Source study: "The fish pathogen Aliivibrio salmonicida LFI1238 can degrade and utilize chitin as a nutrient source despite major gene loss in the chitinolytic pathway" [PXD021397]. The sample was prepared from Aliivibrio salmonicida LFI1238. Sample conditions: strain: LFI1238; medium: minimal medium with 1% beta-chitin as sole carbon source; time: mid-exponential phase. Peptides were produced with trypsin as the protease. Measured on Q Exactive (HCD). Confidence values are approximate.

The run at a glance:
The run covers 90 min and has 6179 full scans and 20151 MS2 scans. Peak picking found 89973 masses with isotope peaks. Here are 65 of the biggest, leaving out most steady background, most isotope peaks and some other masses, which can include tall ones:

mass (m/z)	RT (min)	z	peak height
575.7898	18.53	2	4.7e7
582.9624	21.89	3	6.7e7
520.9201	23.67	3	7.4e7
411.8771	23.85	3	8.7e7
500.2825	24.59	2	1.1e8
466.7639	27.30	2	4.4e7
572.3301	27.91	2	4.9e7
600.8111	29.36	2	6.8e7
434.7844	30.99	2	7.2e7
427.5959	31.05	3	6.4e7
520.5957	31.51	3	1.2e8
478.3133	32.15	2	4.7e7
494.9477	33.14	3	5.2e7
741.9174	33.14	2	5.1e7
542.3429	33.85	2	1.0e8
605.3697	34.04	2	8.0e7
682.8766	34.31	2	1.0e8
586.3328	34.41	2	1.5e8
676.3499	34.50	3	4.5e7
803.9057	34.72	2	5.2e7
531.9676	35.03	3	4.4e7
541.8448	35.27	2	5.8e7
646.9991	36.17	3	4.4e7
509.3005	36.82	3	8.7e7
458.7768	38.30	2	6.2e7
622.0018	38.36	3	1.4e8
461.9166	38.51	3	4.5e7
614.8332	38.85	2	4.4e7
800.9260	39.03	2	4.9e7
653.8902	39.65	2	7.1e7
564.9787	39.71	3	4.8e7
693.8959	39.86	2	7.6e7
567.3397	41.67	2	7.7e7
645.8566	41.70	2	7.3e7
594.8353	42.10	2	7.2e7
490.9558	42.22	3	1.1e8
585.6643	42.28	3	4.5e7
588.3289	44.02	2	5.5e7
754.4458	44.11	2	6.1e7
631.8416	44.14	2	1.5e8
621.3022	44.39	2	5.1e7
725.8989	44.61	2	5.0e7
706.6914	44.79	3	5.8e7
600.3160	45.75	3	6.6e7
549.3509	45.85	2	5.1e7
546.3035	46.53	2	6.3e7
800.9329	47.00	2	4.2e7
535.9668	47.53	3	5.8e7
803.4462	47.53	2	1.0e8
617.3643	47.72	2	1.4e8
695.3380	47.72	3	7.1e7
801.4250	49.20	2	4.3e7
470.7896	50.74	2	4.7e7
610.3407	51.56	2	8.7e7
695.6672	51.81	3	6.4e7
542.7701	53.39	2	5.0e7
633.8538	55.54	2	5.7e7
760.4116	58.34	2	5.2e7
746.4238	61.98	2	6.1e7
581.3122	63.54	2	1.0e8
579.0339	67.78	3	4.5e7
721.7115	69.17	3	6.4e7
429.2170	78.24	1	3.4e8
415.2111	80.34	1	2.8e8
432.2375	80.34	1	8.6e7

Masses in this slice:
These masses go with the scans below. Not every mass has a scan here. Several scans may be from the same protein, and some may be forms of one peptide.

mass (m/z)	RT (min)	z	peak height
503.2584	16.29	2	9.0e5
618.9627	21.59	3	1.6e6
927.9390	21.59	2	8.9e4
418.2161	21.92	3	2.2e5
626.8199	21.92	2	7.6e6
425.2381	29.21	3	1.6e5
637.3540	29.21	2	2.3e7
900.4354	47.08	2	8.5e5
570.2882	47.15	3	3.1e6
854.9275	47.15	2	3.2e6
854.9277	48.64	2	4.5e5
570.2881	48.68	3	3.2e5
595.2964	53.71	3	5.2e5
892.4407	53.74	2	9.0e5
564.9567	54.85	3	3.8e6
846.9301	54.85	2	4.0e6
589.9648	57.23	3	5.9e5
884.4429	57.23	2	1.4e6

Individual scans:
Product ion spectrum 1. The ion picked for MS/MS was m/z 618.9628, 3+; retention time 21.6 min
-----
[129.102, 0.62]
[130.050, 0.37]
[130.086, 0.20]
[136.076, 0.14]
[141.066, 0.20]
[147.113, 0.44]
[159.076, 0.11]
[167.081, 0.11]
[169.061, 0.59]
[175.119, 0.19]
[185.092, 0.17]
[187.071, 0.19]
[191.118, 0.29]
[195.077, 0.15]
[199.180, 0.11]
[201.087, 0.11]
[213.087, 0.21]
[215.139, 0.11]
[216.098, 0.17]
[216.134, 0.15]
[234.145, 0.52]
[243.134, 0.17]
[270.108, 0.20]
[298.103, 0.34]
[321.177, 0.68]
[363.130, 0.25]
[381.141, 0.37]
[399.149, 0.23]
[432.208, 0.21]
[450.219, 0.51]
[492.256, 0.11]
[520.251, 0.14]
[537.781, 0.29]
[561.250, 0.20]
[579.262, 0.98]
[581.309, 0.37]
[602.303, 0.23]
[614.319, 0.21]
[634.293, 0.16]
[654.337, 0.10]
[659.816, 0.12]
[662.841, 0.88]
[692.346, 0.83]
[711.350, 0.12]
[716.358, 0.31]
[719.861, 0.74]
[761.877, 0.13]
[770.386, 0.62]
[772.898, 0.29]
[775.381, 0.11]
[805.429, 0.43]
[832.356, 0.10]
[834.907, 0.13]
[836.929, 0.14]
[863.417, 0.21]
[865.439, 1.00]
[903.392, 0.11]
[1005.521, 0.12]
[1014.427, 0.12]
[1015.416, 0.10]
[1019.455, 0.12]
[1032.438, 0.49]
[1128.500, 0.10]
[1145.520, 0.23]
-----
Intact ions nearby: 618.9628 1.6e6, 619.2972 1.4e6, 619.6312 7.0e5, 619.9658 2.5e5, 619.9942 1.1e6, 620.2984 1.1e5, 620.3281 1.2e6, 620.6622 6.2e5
ID: EGETNYRAELLEESSK - confident, 99%
Fragment matches: y1-H2O = 129.102; y1-NH3 = 130.086; imm. Y = 136.076; y1 = 147.113; a2 = 159.076; b2-H2O = 169.061; b2 = 187.071; AE internal = 201.087; EL-CO internal = 215.139; TN internal = 216.098; y2-H2O = 216.134; y2 = 234.145; EL internal = 243.134; b3-H2O = 298.103; y3 = 321.177; b4-H2O = 399.149; y4-H2O = 432.208; y4 = 450.219; YRAE internal = 520.251; y5-H2O = 561.250; y5 = 579.262; y10(2+) = 581.309; y11(2+) = 662.841; y6 = 692.346; y12-NH3(2+) = 711.350; y12(2+) = 719.861; y13-NH3(2+) = 761.877; y13(2+) = 770.386; y7 = 805.429; b7-H2O = 832.356; y14(2+) = 834.907; y15(2+) = 863.417; b8-H2O = 903.392; b9-H2O = 1032.438; b10-H2O = 1145.520

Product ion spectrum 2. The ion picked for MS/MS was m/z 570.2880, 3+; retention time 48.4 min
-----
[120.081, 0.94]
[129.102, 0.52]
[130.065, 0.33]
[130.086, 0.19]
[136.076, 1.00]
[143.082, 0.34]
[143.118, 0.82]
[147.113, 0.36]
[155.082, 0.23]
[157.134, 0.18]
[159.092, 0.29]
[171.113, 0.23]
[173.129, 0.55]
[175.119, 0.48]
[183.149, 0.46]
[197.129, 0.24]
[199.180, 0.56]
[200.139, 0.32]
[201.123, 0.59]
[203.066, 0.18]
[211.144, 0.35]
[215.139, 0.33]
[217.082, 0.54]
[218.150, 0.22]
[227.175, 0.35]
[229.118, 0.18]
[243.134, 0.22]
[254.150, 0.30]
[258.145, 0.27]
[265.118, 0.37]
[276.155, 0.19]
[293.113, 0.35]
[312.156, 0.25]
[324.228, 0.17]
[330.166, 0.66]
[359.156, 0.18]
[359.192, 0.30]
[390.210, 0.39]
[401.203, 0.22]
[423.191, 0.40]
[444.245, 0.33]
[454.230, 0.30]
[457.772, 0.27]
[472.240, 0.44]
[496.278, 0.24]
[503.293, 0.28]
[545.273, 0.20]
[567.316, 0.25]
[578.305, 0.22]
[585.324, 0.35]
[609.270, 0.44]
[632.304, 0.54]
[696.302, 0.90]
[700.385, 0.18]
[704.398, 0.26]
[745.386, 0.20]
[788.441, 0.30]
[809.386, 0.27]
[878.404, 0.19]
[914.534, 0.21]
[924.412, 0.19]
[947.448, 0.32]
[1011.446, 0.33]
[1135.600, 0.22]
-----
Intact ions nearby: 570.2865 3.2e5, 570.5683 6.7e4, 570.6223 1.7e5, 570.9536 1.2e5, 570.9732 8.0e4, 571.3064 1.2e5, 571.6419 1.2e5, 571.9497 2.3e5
ID: AASELLISDLSWM[Oxidation]EK - confident, 99%
Fragment matches: y1-H2O = 129.102; y1-NH3 = 130.086; b2 = 143.082; y1 = 147.113; imm. W = 159.092; y2-H2O = 258.145; y2 = 276.155; SEL-H2O internal = 312.156; SEL internal = 330.166; b4 = 359.156; y3-CH4SO = 359.192; ASEL internal = 401.203; y3 = 423.191; a5 = 444.245; b5-H2O = 454.230; b5 = 472.240; y4-CH4SO = 545.273; b6-H2O = 567.316; b6 = 585.324; y4 = 609.270; y5-CH4SO = 632.304; y5 = 696.302; y6-CH4SO = 745.386; y6 = 809.386; y7 = 924.412; y8-CH4SO = 947.448; y8 = 1011.446

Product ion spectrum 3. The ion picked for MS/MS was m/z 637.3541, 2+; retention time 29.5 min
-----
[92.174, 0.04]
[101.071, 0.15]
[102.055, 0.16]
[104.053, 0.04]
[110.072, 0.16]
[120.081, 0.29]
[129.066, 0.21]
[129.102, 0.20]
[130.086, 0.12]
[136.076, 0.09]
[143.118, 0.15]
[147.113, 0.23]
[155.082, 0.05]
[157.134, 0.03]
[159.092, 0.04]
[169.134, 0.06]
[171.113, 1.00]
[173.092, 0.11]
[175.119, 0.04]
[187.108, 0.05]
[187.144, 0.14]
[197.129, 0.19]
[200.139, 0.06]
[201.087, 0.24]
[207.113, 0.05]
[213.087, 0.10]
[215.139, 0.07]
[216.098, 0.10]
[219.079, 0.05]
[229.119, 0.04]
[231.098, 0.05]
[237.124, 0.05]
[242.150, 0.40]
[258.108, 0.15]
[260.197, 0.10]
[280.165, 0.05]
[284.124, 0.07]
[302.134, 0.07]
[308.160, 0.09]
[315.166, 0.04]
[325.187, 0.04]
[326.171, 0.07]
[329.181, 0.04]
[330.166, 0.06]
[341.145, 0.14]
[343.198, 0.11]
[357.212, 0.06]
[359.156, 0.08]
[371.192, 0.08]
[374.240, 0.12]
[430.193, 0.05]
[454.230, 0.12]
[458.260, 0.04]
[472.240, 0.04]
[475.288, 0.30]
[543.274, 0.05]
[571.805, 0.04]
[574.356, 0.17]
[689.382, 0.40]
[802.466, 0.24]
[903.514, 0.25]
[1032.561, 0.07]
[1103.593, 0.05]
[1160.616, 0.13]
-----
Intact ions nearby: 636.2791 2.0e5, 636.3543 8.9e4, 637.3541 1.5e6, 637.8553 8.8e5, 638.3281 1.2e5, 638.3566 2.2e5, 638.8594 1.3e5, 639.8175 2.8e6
ID: IGAETIDVTNIK - confident, 99%
Fragment matches: GA-CO internal = 101.071; imm. E = 102.055; GA internal = 129.066; y1-H2O = 129.102; y1-NH3 = 130.086; a2 = 143.118; y1 = 147.113; b2 = 171.113; AE-CO internal = 173.092; TI-CO internal = 187.144; TI-H2O internal = 197.129; AE internal = 201.087; ET-H2O internal = 213.087; TI internal = 215.139; TN internal = 216.098; ID internal = 229.119; ET internal = 231.098; b3 = 242.150; GAE internal = 258.108; y2 = 260.197; AET-H2O internal = 284.124; AET internal = 302.134; VTN internal = 315.166; TNI internal = 329.181; TID internal = 330.166; a4 = 343.198; y3-NH3 = 357.212; GAET internal = 359.156; b4 = 371.192; y3 = 374.240; DVTN internal = 430.193; b5-H2O = 454.230; y4-NH3 = 458.260; b5 = 472.240; y4 = 475.288; y11-H2O(2+) = 571.805; y5 = 574.356; y6 = 689.382; y7 = 802.466; y8 = 903.514; y9 = 1032.561; y10 = 1103.593; y11 = 1160.616

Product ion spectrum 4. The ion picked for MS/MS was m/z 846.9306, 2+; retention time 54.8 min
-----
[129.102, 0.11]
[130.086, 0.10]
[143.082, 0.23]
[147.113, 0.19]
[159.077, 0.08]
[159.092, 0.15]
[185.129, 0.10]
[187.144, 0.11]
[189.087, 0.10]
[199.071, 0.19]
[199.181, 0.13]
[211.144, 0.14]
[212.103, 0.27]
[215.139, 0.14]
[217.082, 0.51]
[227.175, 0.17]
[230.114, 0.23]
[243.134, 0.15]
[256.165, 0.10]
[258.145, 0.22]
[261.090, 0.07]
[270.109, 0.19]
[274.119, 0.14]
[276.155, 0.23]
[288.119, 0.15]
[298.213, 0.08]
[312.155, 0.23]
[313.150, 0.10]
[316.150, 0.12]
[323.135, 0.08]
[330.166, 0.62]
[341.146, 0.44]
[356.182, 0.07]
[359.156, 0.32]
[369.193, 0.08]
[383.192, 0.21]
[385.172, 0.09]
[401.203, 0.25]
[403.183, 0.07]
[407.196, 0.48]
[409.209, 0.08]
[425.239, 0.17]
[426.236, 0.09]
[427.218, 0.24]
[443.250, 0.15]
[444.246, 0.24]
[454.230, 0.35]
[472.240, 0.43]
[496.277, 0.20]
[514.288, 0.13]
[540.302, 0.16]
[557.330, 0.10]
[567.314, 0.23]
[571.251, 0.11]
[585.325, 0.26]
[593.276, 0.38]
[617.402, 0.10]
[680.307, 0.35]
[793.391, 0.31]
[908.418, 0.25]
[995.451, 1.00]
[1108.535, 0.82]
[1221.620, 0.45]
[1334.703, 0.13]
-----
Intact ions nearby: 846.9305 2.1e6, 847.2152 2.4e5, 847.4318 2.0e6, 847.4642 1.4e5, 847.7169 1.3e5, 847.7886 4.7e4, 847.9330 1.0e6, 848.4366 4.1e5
Compared with scan 2, this peptide measures about 16.00 Da lighter. Recurring here: scan 2's b2, b4, b5, b6, y1 and y2. Moved by the same mass: scan 2's y3 to 407.196, y4 to 593.276, y5 to 680.307, y6 to 793.391, y7 to 908.418.
ID: AASELLISDLSWMEK - confident, 99%
Fragment matches: y1-H2O = 129.102; y1-NH3 = 130.086; b2 = 143.082; y1 = 147.113; AS internal = 159.077; imm. W = 159.092; SE-CO internal = 189.087; SE-H2O internal = 199.071; LL-CO internal = 199.181; b3-H2O = 212.103; EL-CO internal = 215.139; SE internal = 217.082; LL internal = 227.175; b3 = 230.114; EL internal = 243.134; y2-H2O = 258.145; ME internal = 261.090; ASE-H2O internal = 270.109; SW internal = 274.119; y2 = 276.155; ASE internal = 288.119; SEL-H2O internal = 312.155; ISD internal = 316.150; SEL internal = 330.166; b4-H2O = 341.146; b4 = 359.156; ASEL internal = 401.203; SDLS internal = 403.183; y3 = 407.196; SELL internal = 443.250; a5 = 444.246; b5-H2O = 454.230; b5 = 472.240; a6 = 557.330; b6-H2O = 567.314; b6 = 585.325; y4 = 593.276; y5 = 680.307; y6 = 793.391; y7 = 908.418; y8 = 995.451; y9 = 1108.535; y10 = 1221.620; y11 = 1334.703

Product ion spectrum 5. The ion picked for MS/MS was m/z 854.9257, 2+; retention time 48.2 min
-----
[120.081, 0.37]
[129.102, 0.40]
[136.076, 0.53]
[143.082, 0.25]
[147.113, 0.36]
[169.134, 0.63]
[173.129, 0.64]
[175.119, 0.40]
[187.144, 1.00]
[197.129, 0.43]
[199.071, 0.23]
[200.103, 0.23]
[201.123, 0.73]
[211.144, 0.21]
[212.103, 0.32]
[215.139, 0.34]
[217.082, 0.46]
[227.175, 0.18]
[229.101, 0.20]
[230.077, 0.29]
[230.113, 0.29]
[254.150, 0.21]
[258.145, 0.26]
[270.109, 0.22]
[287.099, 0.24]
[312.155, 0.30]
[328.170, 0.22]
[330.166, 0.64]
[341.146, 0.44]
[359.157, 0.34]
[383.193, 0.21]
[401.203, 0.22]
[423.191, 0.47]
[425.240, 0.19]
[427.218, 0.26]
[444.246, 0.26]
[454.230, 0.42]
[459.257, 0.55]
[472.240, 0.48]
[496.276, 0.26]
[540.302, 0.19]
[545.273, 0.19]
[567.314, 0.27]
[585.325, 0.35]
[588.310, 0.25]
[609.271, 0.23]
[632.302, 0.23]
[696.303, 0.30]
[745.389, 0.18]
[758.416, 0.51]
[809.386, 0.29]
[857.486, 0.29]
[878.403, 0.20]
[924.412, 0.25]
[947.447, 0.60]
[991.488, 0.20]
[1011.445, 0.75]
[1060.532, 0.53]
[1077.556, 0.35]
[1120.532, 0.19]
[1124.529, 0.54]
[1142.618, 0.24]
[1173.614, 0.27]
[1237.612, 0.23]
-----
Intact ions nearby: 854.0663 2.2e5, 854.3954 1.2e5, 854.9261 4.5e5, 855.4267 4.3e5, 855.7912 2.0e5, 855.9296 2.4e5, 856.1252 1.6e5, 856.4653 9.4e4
The same neutral mass as scan 2, at another charge and at about the same time. Recurring here: that scan's b6, y1, y3, y4, y5, y6, y7 and y8.
ID: AASELLISDLSWM[Oxidation]EK - confident, 99%
Fragment matches: y1-H2O = 129.102; b2 = 143.082; y1 = 147.113; b3-H2O = 212.103; b3 = 230.113; y2-H2O = 258.145; SEL-H2O internal = 312.155; SEL internal = 330.166; b4-H2O = 341.146; b4 = 359.157; ASEL internal = 401.203; y3 = 423.191; a5 = 444.246; b5-H2O = 454.230; b5 = 472.240; y4-CH4SO = 545.273; b6-H2O = 567.314; b6 = 585.325; y4 = 609.271; y5-CH4SO = 632.302; y5 = 696.303; y6-CH4SO = 745.389; y6 = 809.386; y7 = 924.412; y8-CH4SO = 947.447; y8 = 1011.445; y9-CH4SO = 1060.532; y9 = 1124.529; y10-CH4SO = 1173.614; y10 = 1237.612

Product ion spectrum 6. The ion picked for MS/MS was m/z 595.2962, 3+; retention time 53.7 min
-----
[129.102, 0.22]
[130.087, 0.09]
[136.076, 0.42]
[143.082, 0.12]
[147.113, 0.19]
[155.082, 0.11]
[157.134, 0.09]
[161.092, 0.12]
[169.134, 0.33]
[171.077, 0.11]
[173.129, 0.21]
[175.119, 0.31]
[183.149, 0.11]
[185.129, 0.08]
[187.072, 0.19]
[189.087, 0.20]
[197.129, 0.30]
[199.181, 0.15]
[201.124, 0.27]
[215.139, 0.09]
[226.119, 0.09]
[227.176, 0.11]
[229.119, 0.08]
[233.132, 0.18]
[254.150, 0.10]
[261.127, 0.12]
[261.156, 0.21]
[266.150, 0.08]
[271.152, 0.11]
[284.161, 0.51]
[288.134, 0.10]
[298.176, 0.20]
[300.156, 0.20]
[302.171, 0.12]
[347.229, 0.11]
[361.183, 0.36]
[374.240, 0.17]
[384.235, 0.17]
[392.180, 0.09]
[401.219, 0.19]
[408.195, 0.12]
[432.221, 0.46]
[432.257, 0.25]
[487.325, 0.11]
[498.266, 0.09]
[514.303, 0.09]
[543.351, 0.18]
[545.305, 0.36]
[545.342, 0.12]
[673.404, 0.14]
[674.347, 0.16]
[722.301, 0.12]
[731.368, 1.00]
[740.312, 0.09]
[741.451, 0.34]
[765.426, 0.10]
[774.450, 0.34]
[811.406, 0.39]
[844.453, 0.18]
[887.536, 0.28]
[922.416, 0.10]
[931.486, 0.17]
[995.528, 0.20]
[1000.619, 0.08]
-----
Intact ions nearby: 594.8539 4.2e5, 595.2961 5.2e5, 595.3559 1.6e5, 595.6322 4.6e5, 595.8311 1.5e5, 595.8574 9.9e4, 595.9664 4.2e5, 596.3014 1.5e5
ID: M[Oxidation]LFGMGSLSLGELAGER - confident, 99%
Fragment matches: y1 = 175.119; b2-CH4SO = 197.129; a2 = 233.132; b2 = 261.127; y3 = 361.183; b4-CH4SO = 401.219; b3 = 408.195; y4 = 432.221; y5 = 545.305; y6 = 674.347; b7-H2O = 722.301; y7 = 731.368; b7 = 740.312; y8 = 844.453; b9-H2O = 922.416; y9 = 931.486
Probably mixed in: ADIPLSEM[Oxidation]FGYIGSLR/3 at m/z 595.64, with b2 = 187.072; b3 = 300.156; y4 = 432.257; y5 = 545.342; y7 = 765.426

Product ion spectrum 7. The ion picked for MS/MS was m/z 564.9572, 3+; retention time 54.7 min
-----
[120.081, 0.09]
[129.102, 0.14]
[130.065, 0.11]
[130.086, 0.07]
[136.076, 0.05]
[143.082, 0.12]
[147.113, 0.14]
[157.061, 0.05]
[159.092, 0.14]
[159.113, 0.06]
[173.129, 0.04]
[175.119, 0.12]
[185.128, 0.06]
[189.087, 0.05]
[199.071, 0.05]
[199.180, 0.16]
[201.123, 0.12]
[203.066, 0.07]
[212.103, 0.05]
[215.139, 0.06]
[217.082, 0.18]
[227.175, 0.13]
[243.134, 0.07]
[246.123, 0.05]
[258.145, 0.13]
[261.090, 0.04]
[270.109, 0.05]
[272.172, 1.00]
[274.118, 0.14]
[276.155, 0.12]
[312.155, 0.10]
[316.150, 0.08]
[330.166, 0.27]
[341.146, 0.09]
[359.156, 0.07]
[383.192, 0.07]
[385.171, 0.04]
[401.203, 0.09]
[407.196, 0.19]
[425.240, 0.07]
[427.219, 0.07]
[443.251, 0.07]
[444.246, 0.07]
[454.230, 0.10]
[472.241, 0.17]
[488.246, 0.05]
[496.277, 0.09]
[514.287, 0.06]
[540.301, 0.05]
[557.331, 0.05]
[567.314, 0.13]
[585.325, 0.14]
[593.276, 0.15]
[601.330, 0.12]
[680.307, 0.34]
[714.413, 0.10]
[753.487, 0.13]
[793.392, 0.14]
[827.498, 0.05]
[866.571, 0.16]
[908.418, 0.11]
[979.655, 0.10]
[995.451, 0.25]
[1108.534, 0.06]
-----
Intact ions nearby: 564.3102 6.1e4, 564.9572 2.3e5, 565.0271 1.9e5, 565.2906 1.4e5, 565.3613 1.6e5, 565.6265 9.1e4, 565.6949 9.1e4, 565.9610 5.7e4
Same neutral mass as scan 4, at another charge and at about the same time. The peaks in common include that scan's y2, y3, y4, y5, y6, y7, y8 and y9.
ID: AASELLISDLSWMEK - confident, 99%
Fragment matches: y1-H2O = 129.102; y1-NH3 = 130.086; b2 = 143.082; y1 = 147.113; imm. W = 159.092; b3-H2O = 212.103; y2-H2O = 258.145; y2 = 276.155; SEL-H2O internal = 312.155; ISD internal = 316.150; SEL internal = 330.166; b4-H2O = 341.146; b4 = 359.156; ASEL internal = 401.203; y3 = 407.196; SELL internal = 443.251; a5 = 444.246; b5-H2O = 454.230; b5 = 472.241; a6 = 557.331; b6-H2O = 567.314; b6 = 585.325; y4 = 593.276; y5 = 680.307; y6 = 793.392; y7 = 908.418; y8 = 995.451; y9 = 1108.534
Probably mixed in: KVIILEGILLLTDPR/3 at m/z 565.03, with y1 = 175.119; y2 = 272.172; y4 = 488.246; y5 = 601.330; y6 = 714.413; b7 = 753.487; y7 = 827.498; b8 = 866.571; b9 = 979.655

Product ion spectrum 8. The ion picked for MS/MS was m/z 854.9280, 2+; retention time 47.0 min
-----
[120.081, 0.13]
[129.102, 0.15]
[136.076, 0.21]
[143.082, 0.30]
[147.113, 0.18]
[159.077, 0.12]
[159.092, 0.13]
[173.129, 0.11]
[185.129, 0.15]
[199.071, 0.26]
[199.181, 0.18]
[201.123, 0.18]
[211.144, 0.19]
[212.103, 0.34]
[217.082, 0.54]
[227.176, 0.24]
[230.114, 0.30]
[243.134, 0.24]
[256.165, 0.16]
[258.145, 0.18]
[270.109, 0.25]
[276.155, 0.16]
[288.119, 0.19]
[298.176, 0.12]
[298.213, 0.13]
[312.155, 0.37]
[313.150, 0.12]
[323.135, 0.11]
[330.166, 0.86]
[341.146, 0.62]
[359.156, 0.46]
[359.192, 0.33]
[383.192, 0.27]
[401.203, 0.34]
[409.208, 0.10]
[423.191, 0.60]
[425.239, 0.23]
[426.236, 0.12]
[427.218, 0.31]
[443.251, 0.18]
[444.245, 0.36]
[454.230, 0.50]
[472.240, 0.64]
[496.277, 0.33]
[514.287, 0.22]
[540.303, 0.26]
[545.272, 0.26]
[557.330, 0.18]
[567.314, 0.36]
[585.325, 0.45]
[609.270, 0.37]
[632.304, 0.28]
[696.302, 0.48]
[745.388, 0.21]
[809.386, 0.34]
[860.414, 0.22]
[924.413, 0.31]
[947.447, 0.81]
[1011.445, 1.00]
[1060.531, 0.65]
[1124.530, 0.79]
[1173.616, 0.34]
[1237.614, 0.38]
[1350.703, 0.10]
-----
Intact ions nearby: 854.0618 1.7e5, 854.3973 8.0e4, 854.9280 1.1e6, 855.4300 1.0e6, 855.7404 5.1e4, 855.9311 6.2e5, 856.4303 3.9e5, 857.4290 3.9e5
The same neutral mass as scan 2, at another charge. The peaks in common include that scan's y1, y2, y3, y4, y5, y6, y7 and y8.
ID: AASELLISDLSWM[Oxidation]EK - confident, 99%
Fragment matches: y1-H2O = 129.102; b2 = 143.082; y1 = 147.113; AS internal = 159.077; imm. W = 159.092; IS-CO internal = 173.129; SE-H2O internal = 199.071; LL-CO internal = 199.181; IS internal = 201.123; b3-H2O = 212.103; SE internal = 217.082; LL internal = 227.176; b3 = 230.114; EL internal = 243.134; y2-H2O = 258.145; ASE-H2O internal = 270.109; y2 = 276.155; ASE internal = 288.119; SEL-H2O internal = 312.155; SEL internal = 330.166; b4-H2O = 341.146; b4 = 359.156; y3-CH4SO = 359.192; ASEL internal = 401.203; y3 = 423.191; SELL internal = 443.251; a5 = 444.245; b5-H2O = 454.230; b5 = 472.240; y4-CH4SO = 545.272; a6 = 557.330; b6-H2O = 567.314; b6 = 585.325; y4 = 609.270; y5-CH4SO = 632.304; y5 = 696.302; y6-CH4SO = 745.388; y6 = 809.386; y7-CH4SO = 860.414; y7 = 924.413; y8-CH4SO = 947.447; y8 = 1011.445; y9-CH4SO = 1060.531; y9 = 1124.530; y10-CH4SO = 1173.616; y10 = 1237.614; y11 = 1350.703

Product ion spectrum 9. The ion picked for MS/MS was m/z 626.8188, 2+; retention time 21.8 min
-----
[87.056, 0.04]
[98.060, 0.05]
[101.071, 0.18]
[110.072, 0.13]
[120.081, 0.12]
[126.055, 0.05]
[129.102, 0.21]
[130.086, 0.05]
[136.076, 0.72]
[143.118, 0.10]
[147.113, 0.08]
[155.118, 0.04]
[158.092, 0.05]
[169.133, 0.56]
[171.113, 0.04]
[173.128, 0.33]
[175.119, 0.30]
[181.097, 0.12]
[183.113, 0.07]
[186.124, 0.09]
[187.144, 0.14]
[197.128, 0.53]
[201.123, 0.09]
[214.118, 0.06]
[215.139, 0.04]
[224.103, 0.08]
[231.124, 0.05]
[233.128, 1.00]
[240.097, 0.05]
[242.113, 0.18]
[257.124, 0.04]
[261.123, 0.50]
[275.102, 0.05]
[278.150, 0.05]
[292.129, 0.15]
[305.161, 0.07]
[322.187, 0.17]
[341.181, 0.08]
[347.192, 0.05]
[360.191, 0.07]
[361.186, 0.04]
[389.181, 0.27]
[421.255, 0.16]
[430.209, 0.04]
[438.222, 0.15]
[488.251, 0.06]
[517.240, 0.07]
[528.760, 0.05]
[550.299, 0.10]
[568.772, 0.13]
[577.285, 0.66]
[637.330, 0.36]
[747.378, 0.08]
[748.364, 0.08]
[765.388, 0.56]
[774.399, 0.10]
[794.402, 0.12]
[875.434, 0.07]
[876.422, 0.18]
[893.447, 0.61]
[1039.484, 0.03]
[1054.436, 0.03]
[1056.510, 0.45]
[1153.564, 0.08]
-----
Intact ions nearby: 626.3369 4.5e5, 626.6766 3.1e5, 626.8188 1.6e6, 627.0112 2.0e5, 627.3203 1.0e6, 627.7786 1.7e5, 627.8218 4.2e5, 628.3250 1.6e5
ID: VPYQQSEVFR - confident, 99%
Fragment matches: imm. Q = 101.071; imm. F = 120.081; imm. Y = 136.076; y1-NH3 = 158.092; a2 = 169.133; y1 = 175.119; b2 = 197.128; PY-CO internal = 233.128; QQ internal = 257.124; PY internal = 261.123; YQ internal = 292.129; y2-NH3 = 305.161; y2 = 322.187; b3 = 360.191; PYQ internal = 389.181; y3 = 421.255; y7-H2O(2+) = 438.222; b4 = 488.251; PYQQ internal = 517.240; y8(2+) = 528.760; y4 = 550.299; y9-NH3(2+) = 568.772; y9(2+) = 577.285; y5 = 637.330; y6-H2O = 747.378; y6-NH3 = 748.364; y6 = 765.388; y7-H2O = 875.434; y7-NH3 = 876.422; y7 = 893.447; y8-NH3 = 1039.484; y8 = 1056.510; y9 = 1153.564

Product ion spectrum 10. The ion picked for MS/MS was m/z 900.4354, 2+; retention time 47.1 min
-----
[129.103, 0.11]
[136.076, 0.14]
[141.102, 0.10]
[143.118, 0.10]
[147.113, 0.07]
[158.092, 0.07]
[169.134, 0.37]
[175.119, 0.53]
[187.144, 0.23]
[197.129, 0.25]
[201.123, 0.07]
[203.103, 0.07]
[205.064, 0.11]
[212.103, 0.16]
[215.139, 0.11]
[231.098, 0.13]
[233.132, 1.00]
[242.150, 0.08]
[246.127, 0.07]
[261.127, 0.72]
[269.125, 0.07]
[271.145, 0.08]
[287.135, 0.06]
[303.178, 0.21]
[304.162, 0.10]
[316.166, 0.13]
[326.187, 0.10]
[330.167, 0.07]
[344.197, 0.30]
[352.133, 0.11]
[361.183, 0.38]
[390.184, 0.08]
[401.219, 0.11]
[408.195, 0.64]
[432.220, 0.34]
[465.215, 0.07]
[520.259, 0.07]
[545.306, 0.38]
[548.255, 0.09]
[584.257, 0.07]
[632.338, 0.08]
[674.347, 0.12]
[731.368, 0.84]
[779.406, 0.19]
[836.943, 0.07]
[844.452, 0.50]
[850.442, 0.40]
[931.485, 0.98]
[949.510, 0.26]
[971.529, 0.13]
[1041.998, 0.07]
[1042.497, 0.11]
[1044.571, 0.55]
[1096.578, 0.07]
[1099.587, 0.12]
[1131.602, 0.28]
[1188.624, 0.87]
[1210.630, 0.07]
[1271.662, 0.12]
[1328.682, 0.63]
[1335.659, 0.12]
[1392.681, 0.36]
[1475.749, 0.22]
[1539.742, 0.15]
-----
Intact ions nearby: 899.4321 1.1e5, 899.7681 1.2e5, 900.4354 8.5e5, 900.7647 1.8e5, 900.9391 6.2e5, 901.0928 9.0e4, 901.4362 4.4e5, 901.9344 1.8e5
Compared with scan 6, this peptide measures about 15.99 Da heavier. The peaks in common include that scan's y1, y3, y4, y5, y6, y7, y8 and y9.
ID: M[Oxidation]LFGM[Oxidation]GSLSLGELAGER - confident, 99%
Fragment matches: y1-NH3 = 158.092; y1 = 175.119; b2-CH4SO = 197.129; SL internal = 201.123; GM[Oxidation] internal = 205.064; a2 = 233.132; LAG internal = 242.150; b2 = 261.127; y2-NH3 = 287.135; y2 = 304.162; b3-CH4SO = 344.197; FGM[Oxidation] internal = 352.133; y3 = 361.183; b3-H2O = 390.184; b4-CH4SO = 401.219; b3 = 408.195; y4 = 432.220; b4 = 465.215; y5 = 545.306; b5-CH4SO = 548.255; y6 = 674.347; y7 = 731.368; y8 = 844.452; y9 = 931.485; y10 = 1044.571; y11 = 1131.602; y12 = 1188.624; y13-CH4SO = 1271.662; y14-CH4SO = 1328.682; y13 = 1335.659; y14 = 1392.681; y15-CH4SO = 1475.749; y15 = 1539.742
Probably mixed in: ATNPNYEAQGLNSENFVAFNLTER/3 at m/z 900.43, with y5 = 632.338; y6 = 779.406; y7 = 850.442; y8 = 949.510; y9 = 1096.578; y10 = 1210.630

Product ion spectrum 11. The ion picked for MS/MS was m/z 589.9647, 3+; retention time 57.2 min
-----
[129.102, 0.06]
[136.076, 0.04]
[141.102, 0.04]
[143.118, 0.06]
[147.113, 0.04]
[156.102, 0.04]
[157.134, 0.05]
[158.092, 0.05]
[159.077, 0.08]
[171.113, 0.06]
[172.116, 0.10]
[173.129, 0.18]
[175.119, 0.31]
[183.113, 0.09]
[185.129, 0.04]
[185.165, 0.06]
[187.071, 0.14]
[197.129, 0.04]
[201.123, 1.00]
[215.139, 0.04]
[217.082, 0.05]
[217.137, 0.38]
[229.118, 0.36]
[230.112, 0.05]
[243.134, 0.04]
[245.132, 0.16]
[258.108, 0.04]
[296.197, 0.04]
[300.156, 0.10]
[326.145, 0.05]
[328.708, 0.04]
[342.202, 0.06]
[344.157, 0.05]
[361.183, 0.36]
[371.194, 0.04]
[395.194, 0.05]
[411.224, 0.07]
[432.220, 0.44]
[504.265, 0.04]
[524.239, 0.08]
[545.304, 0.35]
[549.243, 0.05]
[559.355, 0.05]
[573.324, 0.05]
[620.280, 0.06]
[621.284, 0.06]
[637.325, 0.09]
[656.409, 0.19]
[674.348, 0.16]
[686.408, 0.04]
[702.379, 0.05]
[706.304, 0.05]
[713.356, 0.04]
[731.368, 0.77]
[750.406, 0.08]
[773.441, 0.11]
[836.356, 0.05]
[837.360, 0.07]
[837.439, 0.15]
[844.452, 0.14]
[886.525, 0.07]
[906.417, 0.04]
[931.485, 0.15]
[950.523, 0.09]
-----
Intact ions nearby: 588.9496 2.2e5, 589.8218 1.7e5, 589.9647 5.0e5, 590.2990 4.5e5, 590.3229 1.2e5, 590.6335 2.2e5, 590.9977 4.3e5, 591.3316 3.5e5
Against scan 6, the neutral mass is about 15.99 Da lighter. Recurring here: that scan's y1, y3, y4, y5, y6, y7, y8 and y9. Shifted by that mass: that scan's b2 to 245.132.
ID: MLFGMGSLSLGELAGER - confident, 99%
Fragment matches: LG-CO internal = 143.118; LA-CO internal = 157.134; y1-NH3 = 158.092; GE-CO internal = 159.077; LG internal = 171.113; SL-CO internal = 173.129; y1 = 175.119; SL-H2O internal = 183.113; LA internal = 185.129; GE internal = 187.071; SL internal = 201.123; EL-CO internal = 215.139; a2 = 217.137; EL internal = 243.134; b2 = 245.132; AGE internal = 258.108; LGE internal = 300.156; y3-NH3 = 344.157; y3 = 361.183; GELA internal = 371.194; y4 = 432.220; y5 = 545.304; y6 = 674.348; b7-H2O = 706.304; y7-H2O = 713.356; y7 = 731.368; y8 = 844.452; b9-H2O = 906.417; y9 = 931.485
Probably mixed in: DILSLLEM[Oxidation]TK/2 at m/z 589.82, with y1 = 147.113; b2 = 229.118; b3 = 342.202; y3 = 395.194; y4 = 524.239; y5 = 637.325; y6 = 750.406; y7 = 837.439; y8 = 950.523

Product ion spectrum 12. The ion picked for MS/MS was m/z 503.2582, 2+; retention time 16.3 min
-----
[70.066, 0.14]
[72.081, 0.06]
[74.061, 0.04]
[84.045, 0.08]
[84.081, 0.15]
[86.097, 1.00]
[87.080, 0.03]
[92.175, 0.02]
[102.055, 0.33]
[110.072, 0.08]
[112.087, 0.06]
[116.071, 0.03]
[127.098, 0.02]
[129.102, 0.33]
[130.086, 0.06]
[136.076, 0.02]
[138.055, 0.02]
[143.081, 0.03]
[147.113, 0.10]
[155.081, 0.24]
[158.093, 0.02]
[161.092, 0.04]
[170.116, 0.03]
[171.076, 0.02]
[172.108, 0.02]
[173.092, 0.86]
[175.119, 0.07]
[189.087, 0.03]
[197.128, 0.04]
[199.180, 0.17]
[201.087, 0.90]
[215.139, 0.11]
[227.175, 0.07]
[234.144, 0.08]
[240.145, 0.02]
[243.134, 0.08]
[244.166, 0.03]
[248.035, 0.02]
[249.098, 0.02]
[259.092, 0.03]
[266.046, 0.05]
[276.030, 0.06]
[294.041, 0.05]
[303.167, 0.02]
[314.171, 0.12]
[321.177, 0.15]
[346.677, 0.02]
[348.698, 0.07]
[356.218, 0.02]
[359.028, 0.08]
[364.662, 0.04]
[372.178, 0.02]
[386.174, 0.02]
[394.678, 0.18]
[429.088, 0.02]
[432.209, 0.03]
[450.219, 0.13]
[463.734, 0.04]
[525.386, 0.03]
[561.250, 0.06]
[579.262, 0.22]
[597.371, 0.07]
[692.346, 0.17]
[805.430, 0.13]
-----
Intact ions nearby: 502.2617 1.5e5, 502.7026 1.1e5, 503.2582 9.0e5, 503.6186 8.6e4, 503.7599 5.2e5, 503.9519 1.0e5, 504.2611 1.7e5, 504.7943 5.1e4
Against scan 1, this peptide measures about 849.36 Da lighter. The peaks in common include that scan's y1, y2, y3, y4, y5, y6 and y7.
ID: AELLEESSK - confident, 99%
Fragment matches: imm. E-H2O = 84.045; imm. K-NH3 = 84.081; imm. L/I = 86.097; imm. E = 102.055; y1-H2O = 129.102; y1-NH3 = 130.086; y1 = 147.113; a2 = 173.092; LL-CO internal = 199.180; b2 = 201.087; EL-CO internal = 215.139; LL internal = 227.175; y2 = 234.144; EL internal = 243.134; EE internal = 259.092; y3-H2O = 303.167; b3 = 314.171; y3 = 321.177; y6(2+) = 346.677; ELL internal = 356.218; LEE internal = 372.178; y4-H2O = 432.209; y4 = 450.219; y5-H2O = 561.250; y5 = 579.262; y6 = 692.346; y7 = 805.430

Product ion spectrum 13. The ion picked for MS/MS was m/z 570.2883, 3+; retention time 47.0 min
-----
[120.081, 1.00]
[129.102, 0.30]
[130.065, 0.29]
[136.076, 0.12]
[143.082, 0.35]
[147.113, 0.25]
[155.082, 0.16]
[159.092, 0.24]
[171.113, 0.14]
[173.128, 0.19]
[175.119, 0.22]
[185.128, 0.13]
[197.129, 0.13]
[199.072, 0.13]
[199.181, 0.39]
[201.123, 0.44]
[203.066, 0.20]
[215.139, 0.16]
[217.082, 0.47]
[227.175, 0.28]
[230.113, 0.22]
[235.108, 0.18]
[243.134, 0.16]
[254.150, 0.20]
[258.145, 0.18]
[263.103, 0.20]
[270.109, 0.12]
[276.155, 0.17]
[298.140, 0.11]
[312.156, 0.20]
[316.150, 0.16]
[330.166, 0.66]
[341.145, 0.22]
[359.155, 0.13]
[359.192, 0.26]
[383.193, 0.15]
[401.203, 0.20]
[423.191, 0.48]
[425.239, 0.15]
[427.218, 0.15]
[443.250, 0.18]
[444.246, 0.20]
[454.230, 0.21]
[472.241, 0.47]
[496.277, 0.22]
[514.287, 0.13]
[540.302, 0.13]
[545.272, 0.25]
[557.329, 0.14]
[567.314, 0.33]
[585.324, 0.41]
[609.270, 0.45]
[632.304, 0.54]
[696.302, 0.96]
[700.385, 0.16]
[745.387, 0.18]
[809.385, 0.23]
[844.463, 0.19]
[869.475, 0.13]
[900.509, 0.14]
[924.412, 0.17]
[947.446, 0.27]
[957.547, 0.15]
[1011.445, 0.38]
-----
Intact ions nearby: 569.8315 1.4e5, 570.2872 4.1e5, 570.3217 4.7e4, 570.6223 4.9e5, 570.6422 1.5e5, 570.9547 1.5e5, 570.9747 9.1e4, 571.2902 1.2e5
Same precursor as scan 2. Recurring here: that scan's y1, y2, y3, y4, y5, y6, y7 and y8.
ID: AASELLISDLSWM[Oxidation]EK - confident, 99%
Fragment matches: y1-H2O = 129.102; b2 = 143.082; y1 = 147.113; imm. W = 159.092; b3 = 230.113; y2-H2O = 258.145; y2 = 276.155; ISD-H2O internal = 298.140; SEL-H2O internal = 312.156; ISD internal = 316.150; SEL internal = 330.166; b4-H2O = 341.145; b4 = 359.155; y3-CH4SO = 359.192; ASEL internal = 401.203; y3 = 423.191; SELL internal = 443.250; a5 = 444.246; b5-H2O = 454.230; b5 = 472.241; y4-CH4SO = 545.272; a6 = 557.329; b6-H2O = 567.314; b6 = 585.324; y4 = 609.270; y5-CH4SO = 632.304; y5 = 696.302; y6-CH4SO = 745.387; y6 = 809.385; y7 = 924.412; y8-CH4SO = 947.446; y8 = 1011.445

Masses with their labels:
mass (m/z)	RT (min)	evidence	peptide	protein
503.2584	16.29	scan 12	AELLEESSK	Iron-regulated protein (B6EN60)
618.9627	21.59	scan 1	EGETNYRAELLEESSK	Iron-regulated protein (B6EN60)
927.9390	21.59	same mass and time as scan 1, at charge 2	EGETNYRAELLEESSK	Iron-regulated protein (B6EN60)
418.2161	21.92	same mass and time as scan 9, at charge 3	VPYQQSEVFR	Iron-regulated protein (B6EN60)
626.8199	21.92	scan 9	VPYQQSEVFR	Iron-regulated protein (B6EN60)
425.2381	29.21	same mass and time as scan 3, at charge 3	IGAETIDVTNIK	Iron-regulated protein (B6EN60)
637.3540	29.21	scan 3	IGAETIDVTNIK	Iron-regulated protein (B6EN60)
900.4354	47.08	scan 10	M[Oxidation]LFGM[Oxidation]GSLSLGELAGER	Iron-regulated protein (B6EN60)
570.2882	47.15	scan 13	AASELLISDLSWM[Oxidation]EK	Iron-regulated protein (B6EN60)
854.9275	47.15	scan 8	AASELLISDLSWM[Oxidation]EK	Iron-regulated protein (B6EN60)
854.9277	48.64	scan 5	AASELLISDLSWM[Oxidation]EK	Iron-regulated protein (B6EN60)
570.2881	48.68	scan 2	AASELLISDLSWM[Oxidation]EK	Iron-regulated protein (B6EN60)
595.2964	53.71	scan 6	M[Oxidation]LFGMGSLSLGELAGER	Iron-regulated protein (B6EN60)
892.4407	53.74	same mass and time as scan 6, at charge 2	M[Oxidation]LFGMGSLSLGELAGER	Iron-regulated protein (B6EN60)
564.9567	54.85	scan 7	AASELLISDLSWMEK	Iron-regulated protein (B6EN60)
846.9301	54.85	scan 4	AASELLISDLSWMEK	Iron-regulated protein (B6EN60)
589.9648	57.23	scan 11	MLFGMGSLSLGELAGER	Iron-regulated protein (B6EN60)
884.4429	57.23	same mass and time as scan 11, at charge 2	MLFGMGSLSLGELAGER	Iron-regulated protein (B6EN60)

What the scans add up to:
- Scans 1, 2, 3, 4, 5, 6, 7, 8, 9, 10, 11, 12 and 13: 6 peptides of Iron-regulated protein (VSAL_I1786, B6EN60). These scans cover residues 80-89, 140-151, 219-233, 237-252 and 258-274 of its 417 residues.